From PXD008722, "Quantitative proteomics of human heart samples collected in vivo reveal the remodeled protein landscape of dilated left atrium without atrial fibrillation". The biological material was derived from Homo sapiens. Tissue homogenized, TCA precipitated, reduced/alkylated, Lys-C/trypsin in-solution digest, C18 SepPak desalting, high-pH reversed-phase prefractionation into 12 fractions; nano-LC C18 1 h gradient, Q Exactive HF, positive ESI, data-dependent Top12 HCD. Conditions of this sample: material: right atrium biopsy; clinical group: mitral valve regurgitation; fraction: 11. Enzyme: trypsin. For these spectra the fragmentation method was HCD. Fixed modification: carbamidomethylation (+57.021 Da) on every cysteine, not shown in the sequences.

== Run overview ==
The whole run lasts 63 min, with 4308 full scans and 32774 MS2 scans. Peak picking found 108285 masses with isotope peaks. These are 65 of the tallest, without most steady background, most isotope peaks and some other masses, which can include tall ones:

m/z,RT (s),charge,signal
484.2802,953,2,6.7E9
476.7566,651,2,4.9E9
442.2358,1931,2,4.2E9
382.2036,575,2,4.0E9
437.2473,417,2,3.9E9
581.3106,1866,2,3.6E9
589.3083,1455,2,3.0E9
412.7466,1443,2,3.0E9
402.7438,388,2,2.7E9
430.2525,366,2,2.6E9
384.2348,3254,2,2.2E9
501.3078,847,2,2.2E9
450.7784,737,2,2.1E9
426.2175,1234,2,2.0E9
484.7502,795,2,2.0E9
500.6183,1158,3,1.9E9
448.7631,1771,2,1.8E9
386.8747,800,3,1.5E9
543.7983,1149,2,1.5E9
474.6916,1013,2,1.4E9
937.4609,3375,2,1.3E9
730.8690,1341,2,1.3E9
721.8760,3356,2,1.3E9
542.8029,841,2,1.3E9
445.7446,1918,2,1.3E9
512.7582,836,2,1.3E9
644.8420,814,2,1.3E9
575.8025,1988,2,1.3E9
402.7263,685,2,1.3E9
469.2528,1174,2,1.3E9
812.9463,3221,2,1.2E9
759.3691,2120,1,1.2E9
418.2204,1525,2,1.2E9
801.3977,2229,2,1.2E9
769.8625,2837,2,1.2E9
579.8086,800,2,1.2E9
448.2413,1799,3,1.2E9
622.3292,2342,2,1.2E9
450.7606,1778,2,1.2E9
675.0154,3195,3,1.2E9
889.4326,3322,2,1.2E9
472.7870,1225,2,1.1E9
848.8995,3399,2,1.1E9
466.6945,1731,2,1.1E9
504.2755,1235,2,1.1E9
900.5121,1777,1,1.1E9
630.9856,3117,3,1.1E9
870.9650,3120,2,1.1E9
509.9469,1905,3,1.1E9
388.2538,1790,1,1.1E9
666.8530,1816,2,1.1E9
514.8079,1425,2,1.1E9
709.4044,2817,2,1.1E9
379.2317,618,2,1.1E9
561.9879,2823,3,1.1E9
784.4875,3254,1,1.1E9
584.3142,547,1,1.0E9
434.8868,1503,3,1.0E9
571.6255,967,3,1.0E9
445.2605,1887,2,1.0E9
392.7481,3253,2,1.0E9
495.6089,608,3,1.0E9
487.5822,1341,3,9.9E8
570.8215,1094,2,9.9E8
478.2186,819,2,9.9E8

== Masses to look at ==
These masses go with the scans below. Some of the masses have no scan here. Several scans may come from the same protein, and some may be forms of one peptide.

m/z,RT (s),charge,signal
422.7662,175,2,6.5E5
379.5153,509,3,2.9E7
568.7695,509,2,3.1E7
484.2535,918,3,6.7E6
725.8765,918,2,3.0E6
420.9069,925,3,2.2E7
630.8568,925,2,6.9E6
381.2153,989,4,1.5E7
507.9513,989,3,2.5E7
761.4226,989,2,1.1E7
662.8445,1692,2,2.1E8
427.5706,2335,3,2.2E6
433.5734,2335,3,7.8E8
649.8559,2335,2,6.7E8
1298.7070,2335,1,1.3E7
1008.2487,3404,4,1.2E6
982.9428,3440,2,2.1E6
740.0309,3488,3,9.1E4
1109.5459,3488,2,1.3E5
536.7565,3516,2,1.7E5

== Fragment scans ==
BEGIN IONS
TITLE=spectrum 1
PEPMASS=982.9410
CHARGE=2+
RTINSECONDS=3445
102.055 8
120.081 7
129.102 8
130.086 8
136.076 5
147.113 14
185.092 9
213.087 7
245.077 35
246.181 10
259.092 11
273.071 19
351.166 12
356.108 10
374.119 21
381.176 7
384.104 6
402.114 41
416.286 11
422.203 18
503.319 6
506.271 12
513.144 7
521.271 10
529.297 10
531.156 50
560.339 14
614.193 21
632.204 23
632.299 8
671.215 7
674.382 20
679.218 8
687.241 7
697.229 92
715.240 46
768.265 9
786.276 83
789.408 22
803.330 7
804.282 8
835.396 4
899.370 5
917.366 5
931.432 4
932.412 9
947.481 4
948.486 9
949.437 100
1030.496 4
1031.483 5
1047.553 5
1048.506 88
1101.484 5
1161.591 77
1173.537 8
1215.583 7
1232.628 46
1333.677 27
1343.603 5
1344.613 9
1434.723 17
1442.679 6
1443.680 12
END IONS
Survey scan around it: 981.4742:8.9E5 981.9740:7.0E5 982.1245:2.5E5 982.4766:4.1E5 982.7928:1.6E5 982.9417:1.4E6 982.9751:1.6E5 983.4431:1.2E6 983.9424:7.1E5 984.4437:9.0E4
Peptide call: no reliable match

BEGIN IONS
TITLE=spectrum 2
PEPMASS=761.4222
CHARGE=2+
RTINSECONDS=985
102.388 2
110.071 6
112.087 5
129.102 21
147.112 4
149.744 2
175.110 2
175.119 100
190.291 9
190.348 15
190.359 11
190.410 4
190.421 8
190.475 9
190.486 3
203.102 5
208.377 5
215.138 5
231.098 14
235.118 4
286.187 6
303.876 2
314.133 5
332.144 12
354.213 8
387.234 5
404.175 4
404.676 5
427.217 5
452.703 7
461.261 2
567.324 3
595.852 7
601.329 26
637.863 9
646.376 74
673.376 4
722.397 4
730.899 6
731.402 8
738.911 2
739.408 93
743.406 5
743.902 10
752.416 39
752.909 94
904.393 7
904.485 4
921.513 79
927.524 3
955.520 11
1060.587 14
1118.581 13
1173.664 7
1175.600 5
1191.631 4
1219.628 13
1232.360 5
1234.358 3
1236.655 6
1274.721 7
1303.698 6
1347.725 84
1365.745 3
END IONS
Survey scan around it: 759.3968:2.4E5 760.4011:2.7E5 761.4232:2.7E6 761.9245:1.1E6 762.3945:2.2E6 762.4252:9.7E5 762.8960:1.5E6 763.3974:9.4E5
Peptide call: TETIRPASVYTKR
ID confidence: 0.99
Other possibilities: none
Source protein: Carnitine O-palmitoyltransferase 2, mitochondrial (CPT2, P23786)
Ions assigned:
R-17 immonium	112.087
y1	175.119
a2	203.102
int TI	215.138
b2	231.098
y2-17	286.187
b3-18	314.133
b3	332.144
y3-17	387.234
b4-18	427.217
y8^2	461.261
y4	567.324
y10^2	595.852
b5	601.329
y11-17^2	637.863
y11^2	646.376
p-18^2	752.416
p-17^2	752.909
y8-17	904.485
y8	921.513
a9	927.524
b9	955.520
y9-17	1060.587
b10	1118.581
y10-17	1173.664
a11	1191.631
b11	1219.628
y11-17	1274.721
b12	1347.725

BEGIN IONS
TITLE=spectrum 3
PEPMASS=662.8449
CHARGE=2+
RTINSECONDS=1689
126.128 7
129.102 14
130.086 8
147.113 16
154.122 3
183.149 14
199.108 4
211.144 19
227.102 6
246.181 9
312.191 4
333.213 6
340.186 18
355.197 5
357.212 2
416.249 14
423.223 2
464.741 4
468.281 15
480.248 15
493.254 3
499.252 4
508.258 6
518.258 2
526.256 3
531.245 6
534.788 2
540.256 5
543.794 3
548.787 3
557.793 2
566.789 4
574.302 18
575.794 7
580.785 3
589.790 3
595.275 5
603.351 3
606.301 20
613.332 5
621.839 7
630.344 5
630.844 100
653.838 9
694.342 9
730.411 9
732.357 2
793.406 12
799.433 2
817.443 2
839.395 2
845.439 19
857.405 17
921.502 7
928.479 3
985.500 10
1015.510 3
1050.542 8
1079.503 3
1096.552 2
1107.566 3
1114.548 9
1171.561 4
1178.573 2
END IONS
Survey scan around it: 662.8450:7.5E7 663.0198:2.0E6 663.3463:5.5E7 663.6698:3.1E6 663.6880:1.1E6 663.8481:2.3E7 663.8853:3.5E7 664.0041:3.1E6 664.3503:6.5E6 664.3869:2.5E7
Peptide call: no peptide assigned

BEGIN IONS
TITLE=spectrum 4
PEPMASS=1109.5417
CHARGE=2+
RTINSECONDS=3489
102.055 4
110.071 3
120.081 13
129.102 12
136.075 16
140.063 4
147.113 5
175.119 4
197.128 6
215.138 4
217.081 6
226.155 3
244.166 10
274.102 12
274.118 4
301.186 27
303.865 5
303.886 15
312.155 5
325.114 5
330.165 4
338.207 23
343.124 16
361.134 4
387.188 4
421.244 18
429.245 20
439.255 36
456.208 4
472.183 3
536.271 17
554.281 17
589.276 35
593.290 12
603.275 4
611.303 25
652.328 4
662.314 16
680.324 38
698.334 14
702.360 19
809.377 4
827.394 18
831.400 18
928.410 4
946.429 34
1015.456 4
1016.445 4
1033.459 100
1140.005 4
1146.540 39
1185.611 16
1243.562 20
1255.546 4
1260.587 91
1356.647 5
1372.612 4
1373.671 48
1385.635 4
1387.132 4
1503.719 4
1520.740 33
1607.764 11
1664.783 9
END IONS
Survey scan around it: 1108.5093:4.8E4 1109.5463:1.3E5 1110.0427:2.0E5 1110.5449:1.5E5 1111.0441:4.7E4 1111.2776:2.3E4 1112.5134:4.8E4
Peptide call: [Gln->pyro-Glu]-QLLTDGSFLNLSDELCQGPK
ID confidence: 0.99
Other possibilities: none
Source protein: ADAMTS-like protein 3 (ADAMTSL3, P82987)
Ions assigned:
E immonium	102.055
F immonium	120.081
y1-18	129.102
y1	147.113
a2	197.128
int LT	215.138
int TD	217.081
y2-18	226.155
y2	244.166
int TDG	274.102
y3	301.186
int LTD-18	312.155
int LTD	330.165
b3	338.207
int TDGS	361.134
int LTDG	387.188
b4-18	421.244
y4	429.245
b4	439.255
b5-18	536.271
b5	554.281
y5	589.276
b6-18	593.290
b6	611.303
b7-18	680.324
b7	698.334
y6	702.360
b8-18	827.394
y7	831.400
y8-18	928.410
y8	946.429
y9-18	1015.456
y9	1033.459
y10	1146.540
b11	1185.611
y11-17	1243.562
y11	1260.587
y12-17	1356.647
y12	1373.671
y13-17	1503.719
y13	1520.740
y14	1607.764
y15	1664.783

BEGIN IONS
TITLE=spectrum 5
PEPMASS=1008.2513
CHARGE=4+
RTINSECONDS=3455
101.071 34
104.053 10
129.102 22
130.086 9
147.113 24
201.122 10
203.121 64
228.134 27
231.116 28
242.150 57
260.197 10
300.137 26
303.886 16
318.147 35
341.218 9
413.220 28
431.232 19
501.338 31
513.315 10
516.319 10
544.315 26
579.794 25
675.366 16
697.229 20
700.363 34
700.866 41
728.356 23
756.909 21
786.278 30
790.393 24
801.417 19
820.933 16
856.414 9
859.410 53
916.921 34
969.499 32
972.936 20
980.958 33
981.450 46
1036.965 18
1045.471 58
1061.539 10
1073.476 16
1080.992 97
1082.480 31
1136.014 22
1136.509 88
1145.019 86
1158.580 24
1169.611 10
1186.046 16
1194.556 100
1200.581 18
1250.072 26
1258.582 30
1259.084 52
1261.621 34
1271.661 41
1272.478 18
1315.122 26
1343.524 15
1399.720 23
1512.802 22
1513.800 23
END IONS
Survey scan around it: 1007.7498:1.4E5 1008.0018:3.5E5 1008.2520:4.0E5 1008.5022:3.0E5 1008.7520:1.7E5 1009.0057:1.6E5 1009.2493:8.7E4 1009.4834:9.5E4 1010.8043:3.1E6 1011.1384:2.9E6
Peptide call: unidentified

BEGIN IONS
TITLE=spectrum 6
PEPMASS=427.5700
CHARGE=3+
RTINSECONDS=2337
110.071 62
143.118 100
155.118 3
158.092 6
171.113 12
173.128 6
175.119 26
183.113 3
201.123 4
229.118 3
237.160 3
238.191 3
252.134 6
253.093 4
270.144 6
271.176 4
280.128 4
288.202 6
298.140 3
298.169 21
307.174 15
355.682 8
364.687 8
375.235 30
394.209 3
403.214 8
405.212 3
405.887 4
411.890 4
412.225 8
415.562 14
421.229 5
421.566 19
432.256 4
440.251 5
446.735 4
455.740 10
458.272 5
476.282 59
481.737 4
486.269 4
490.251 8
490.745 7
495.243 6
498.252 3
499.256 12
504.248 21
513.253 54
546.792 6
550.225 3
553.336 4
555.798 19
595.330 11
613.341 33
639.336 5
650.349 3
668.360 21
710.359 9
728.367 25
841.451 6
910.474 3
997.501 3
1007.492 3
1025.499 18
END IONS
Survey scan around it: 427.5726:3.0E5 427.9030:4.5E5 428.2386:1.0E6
Peptide call: GLLSS[Dehydrated]LDHTSIR
ID confidence: 0.85
Other possibilities: another sequence or form, probability 0.15
Source protein: Cytochrome c1, heme protein, mitochondrial (CYC1, P08574)
Ions assigned:
H immonium	110.071
a2	143.118
int S[Dehydrated]L-28	155.118
y1-17	158.092
b2	171.113
int LS-28	173.128
y1	175.119
int S[Dehydrated]L	183.113
int LS	201.123
int LD	229.118
int LSS[Dehydrated]-18	252.134
int DH	253.093
int LSS[Dehydrated]	270.144
y2-17	271.176
int S[Dehydrated]LD-18	280.128
y2	288.202
int S[Dehydrated]LD	298.140
y5-18^2	298.169
y5^2	307.174
y6-18^2	355.682
y6^2	364.687
y3	375.235
b8-18^2	394.209
b8^2	403.214
y7-18^2	412.225
y7^2	421.229
p-18^3	421.566
b5	440.251
y8-18^2	446.735
y8^2	455.740
y4-18	458.272
y4	476.282
y9-18^2	490.251
y9-17^2	490.745
y9^2	499.256
y10-18^2	546.792
b6	553.336
y10^2	555.798
y5-18	595.330
y5	613.341
b7-18	650.349
b7	668.360
y6-18	710.359
y6	728.367
y7	841.451
y8	910.474
y9	997.501

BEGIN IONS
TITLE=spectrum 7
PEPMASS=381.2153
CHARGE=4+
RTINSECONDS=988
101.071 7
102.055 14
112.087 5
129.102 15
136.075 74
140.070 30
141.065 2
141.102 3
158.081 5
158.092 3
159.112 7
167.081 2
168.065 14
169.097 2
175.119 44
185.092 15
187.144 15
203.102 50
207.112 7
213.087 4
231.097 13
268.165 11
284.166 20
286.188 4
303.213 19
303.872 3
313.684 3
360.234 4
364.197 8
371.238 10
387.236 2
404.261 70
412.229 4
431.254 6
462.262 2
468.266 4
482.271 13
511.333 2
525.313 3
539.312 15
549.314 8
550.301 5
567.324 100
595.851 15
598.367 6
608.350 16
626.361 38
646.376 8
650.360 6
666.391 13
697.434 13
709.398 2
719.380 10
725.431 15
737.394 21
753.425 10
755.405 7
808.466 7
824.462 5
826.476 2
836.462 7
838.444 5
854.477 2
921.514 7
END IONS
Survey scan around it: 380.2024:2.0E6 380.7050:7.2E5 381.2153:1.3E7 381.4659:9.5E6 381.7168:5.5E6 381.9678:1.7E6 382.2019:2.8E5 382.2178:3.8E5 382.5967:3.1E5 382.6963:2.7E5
Same neutral mass as scan 2, at another charge and at about the same time. The peaks in common include that scan's b2, y1, y4, y8, y10^2 and y11^2.
Peptide call: TETIRPASVYTKR
ID confidence: 0.99
Other possibilities: none
Source protein: Carnitine O-palmitoyltransferase 2, mitochondrial (CPT2, P23786)
Ions assigned:
E immonium	102.055
R-17 immonium	112.087
Y immonium	136.075
int PA-28	141.102
y1-17	158.092
int PA	169.097
y1	175.119
a2	203.102
b2-18	213.087
b2	231.097
y4^2	284.166
y2-17	286.188
y2	303.213
int TIR	371.238
y3-17	387.236
y3	404.261
int RPAS	412.229
y11^3	431.254
y9^2	539.312
y4-18	549.314
y4-17	550.301
y4	567.324
y10^2	595.851
y11^2	646.376
y5	666.391
y6	753.425
y7	824.462
b8-18	838.444
y8	921.514

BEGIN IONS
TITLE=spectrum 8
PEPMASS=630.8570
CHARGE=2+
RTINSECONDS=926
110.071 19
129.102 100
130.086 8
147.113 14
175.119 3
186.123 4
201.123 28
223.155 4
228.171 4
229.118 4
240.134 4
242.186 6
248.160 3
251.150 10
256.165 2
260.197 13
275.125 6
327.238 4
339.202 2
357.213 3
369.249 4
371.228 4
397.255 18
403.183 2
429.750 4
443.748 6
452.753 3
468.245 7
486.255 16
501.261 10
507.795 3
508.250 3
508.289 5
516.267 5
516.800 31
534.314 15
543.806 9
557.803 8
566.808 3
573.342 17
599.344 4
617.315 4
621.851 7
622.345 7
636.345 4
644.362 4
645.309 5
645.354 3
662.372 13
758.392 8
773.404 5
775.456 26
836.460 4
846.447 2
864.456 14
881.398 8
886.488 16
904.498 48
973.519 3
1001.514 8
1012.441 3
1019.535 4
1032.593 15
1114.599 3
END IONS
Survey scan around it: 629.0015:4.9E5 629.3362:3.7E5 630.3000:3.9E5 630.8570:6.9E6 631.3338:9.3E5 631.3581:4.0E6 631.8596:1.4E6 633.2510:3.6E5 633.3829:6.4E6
Peptide call: DLKEIQHHLK
ID confidence: 0.99
Other possibilities: none
Source protein: Endophilin-A2 (SH3GL1, Q99961)
Ions assigned:
H immonium	110.071
y1-18	129.102
y1-17	130.086
y1	147.113
a2	201.123
int HL-28	223.155
b2	229.118
y2-18	242.186
int HL	251.150
y2	260.197
int HH	275.125
b3-18	339.202
b3	357.213
int LKE	371.228
y3	397.255
int QHH	403.183
y7-18^2	443.748
y7^2	452.753
b4-18	468.245
b4	486.255
b8^2	501.261
y8-18^2	507.795
int EIQH	508.250
y8-17^2	508.289
int IQHH	516.267
y8^2	516.800
y4	534.314
b9^2	557.803
y9^2	573.342
b5	599.344
p-18^2	621.851
p-17^2	622.345
y5	662.372
y6	775.456
a7	836.460
b7-18	846.447
b7	864.456
y7-18	886.488
y7	904.498
a8	973.519
b8	1001.514
y8	1032.593
b9	1114.599

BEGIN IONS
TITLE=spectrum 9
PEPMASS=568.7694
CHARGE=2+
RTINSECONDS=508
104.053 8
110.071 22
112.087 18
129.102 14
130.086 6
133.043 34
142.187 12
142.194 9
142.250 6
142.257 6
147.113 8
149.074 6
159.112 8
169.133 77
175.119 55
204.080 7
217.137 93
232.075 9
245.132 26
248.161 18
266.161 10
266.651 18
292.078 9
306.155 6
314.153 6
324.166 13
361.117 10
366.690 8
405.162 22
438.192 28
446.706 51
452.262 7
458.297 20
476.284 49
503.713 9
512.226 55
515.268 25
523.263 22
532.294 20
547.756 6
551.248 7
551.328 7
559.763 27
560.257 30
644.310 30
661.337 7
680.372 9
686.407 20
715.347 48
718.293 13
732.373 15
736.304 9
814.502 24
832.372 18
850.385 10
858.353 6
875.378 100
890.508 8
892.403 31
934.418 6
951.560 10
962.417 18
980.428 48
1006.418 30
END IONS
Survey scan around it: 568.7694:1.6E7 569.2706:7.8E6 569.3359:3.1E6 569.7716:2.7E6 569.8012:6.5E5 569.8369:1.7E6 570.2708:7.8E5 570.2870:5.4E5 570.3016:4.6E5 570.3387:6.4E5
Peptide call: LMCAESNRR
ID confidence: 0.99
Other possibilities: none
Source protein: Complement factor D (CFD, P00746)
Ions assigned:
M immonium	104.053
R-17 immonium	112.087
C(cam) immonium	133.043
y1	175.119
int CA-28	204.080
a2	217.137
int CA	232.075
b2	245.132
y4^2	266.651
int MC	292.078
int CAE	361.117
y6^2	366.690
b3	405.162
y7-17^2	438.192
y7^2	446.706
y8-17^2	503.713
y8^2	512.226
y4-17	515.268
y4	532.294
p-18^2	559.763
p-17^2	560.257
y5-17	644.310
y5	661.337
y6-17	715.347
y6	732.373
y7-17	875.378
y7	892.403
a8	934.418
b8	962.417
y8-17	1006.418
Likely also present: SVHKVEPITK (2+, m/z 569.34): y1 147.113, y2 248.161, b3 324.166, b4 452.262, y4 458.297, b5 551.328, b6 680.372, y6 686.407, y7 814.502, b8 890.508, y8 951.560

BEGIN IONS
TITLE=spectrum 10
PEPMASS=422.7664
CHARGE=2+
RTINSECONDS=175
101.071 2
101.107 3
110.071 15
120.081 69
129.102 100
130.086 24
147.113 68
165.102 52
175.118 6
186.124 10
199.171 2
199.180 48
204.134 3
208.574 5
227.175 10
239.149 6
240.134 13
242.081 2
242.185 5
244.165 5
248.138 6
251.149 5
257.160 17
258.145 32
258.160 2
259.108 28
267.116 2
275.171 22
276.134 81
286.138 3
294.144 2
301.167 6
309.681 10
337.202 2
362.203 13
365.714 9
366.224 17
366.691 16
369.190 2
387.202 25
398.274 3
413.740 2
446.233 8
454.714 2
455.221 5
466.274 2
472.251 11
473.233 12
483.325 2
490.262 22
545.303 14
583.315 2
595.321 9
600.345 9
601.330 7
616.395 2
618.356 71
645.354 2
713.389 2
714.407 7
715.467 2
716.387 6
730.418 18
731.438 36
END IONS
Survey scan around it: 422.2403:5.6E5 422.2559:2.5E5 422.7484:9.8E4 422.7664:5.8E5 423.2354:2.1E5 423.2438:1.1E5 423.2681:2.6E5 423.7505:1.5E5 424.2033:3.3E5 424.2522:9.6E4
Peptide call: LLKQSQK
ID confidence: 0.90
Other possibilities: none
Source protein: DnaJ homolog subfamily C member 3 (DNAJC3, Q13217) (or a close relative)
Ions assigned:
Q immonium	101.071
K immonium	101.107
y1-18	129.102
y1-17	130.086
y1	147.113
a2	199.180
b2	227.175
int LK	242.185
y2-18	257.160
y2-17	258.145
y2	275.171
y5-17^2	301.167
y5^2	309.681
y3	362.203
y6^2	366.224
y4-18	472.251
y4-17	473.233
b4	483.325
y4	490.262
y5-18	600.345
y5-17	601.330
y5	618.356
y6-17	714.407
y6	731.438

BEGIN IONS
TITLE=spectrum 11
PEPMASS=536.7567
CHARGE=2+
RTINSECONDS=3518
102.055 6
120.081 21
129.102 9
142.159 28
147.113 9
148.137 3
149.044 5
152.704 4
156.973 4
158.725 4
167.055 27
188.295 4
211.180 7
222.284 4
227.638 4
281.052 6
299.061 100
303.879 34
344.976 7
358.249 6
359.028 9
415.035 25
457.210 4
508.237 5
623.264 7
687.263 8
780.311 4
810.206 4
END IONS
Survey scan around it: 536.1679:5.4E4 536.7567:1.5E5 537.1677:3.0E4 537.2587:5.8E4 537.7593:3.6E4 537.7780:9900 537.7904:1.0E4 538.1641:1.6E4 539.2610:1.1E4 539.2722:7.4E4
Peptide call: no peptide assigned

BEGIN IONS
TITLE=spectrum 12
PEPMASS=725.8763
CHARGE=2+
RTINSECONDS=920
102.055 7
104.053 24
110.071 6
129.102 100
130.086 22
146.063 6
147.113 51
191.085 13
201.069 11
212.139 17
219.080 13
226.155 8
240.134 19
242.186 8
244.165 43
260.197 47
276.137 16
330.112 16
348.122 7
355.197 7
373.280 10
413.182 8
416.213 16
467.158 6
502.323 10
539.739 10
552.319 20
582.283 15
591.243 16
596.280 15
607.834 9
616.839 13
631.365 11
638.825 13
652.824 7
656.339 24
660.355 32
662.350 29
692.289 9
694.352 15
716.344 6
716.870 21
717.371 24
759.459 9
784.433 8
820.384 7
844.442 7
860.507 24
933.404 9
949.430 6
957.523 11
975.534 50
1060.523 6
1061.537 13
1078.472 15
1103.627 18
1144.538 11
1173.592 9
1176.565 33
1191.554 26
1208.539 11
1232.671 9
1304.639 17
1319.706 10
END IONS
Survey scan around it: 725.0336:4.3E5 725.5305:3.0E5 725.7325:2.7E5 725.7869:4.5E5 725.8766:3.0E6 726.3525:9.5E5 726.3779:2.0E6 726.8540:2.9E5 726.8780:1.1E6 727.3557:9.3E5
Peptide call: MSEKDTKEEILK
ID confidence: 0.99
Other possibilities: none
Source protein: Centrin-1 (CETN1, Q12798) (or a close relative)
Ions assigned:
E immonium	102.055
M immonium	104.053
y1-18	129.102
y1-17	130.086
y1	147.113
a2	191.085
b2-18	201.069
b2	219.080
y2-18	242.186
y2	260.197
b3-18	330.112
b3	348.122
y3	373.280
y4	502.323
b9^2	539.739
y9^2	552.319
b5	591.243
b10^2	596.280
y10-18^2	607.834
y10^2	616.839
y5	631.365
b11^2	652.824
y11^2	660.355
b6	692.289
p-18^2	716.870
p-18^2 13C	717.371
y6	759.459
b7	820.384
y7	860.507
b8	949.430
y8-18	957.523
y8	975.534
b9	1078.472
y9	1103.627
b10	1191.554
y10	1232.671
b11	1304.639
y11	1319.706

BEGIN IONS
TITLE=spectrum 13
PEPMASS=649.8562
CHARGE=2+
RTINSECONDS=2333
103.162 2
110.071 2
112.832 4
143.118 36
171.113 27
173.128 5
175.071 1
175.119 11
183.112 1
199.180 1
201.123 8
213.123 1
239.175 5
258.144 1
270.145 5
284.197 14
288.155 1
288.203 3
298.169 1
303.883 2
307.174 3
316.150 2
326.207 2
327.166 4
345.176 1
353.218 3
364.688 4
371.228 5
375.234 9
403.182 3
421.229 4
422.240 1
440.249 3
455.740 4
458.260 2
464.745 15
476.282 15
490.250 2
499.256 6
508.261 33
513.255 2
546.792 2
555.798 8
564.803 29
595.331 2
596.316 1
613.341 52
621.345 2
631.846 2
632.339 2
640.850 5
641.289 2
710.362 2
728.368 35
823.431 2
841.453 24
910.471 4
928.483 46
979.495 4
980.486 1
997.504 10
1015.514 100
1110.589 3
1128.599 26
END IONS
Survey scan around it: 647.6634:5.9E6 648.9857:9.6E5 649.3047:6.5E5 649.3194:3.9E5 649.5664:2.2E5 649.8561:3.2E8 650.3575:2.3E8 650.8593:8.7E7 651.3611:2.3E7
Against scan 6, this peptide measures about 18.01 Da heavier. Shared peaks include that scan's y2, y3, y4, y5, y6, y6^2, y7 and y7^2. Shifted by that mass, divided by the ion's charge: that scan's b5 to 458.260, y8 to 928.483, y8^2 to 464.745, y9 to 1015.514, y9^2 to 508.261.
Peptide call: GLLSSLDHTSIR
ID confidence: 0.99
Other possibilities: none
Source protein: Cytochrome c1, heme protein, mitochondrial (CYC1, P08574)
Ions assigned:
H immonium	110.071
a2	143.118
b2	171.113
int LS-28	173.128
int SS	175.071
y1	175.119
int LS-18	183.112
int LS	201.123
int LSS-18	270.145
b3	284.197
int LSS	288.155
y2	288.203
int SLD	316.150
b4-18	353.218
y6^2	364.688
b4	371.228
y3	375.234
int SSLD	403.182
y7^2	421.229
b5-18	440.249
y8-18^2	455.740
b5	458.260
y8^2	464.745
y4	476.282
y9-18^2	499.256
y9^2	508.261
y10-18^2	555.798
y10^2	564.803
y5-18	595.331
y5-17	596.316
y5	613.341
y11^2	621.345
p-18^2	640.850
y6-18	710.362
y6	728.368
b8	823.431
y7	841.453
y8-18	910.471
y8	928.483
y9-18	997.504
y9	1015.514
y10-18	1110.589
y10	1128.599

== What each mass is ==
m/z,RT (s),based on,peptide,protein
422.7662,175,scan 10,LLKQSQK,DNAJC3 (or a close relative)
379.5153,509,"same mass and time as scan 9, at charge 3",LMCAESNRR,CFD
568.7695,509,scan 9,LMCAESNRR,CFD
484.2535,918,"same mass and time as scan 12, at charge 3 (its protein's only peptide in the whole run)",MSEKDTKEEILK,CETN1 (or a close relative) (rests on one peptide)
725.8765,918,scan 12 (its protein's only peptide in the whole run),MSEKDTKEEILK,CETN1 (or a close relative) (rests on one peptide)
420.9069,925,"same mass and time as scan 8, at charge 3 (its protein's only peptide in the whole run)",DLKEIQHHLK,SH3GL1 (rests on one peptide)
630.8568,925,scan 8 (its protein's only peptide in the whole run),DLKEIQHHLK,SH3GL1 (rests on one peptide)
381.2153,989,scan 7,TETIRPASVYTKR,CPT2
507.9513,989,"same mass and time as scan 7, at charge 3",TETIRPASVYTKR,CPT2
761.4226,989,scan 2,TETIRPASVYTKR,CPT2
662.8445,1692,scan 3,no label,-
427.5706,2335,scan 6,GLLSS[Dehydrated]LDHTSIR,CYC1
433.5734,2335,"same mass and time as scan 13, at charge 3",GLLSSLDHTSIR,CYC1
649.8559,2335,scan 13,GLLSSLDHTSIR,CYC1
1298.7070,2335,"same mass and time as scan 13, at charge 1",GLLSSLDHTSIR,CYC1
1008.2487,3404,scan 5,no label,-
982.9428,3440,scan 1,no label,-
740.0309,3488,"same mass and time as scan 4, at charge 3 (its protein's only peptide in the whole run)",[Gln->pyro-Glu]-QLLTDGSFLNLSDELCQGPK,ADAMTSL3 (rests on one peptide)
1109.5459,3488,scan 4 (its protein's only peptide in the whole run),[Gln->pyro-Glu]-QLLTDGSFLNLSDELCQGPK,ADAMTSL3 (rests on one peptide)
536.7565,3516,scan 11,no label,-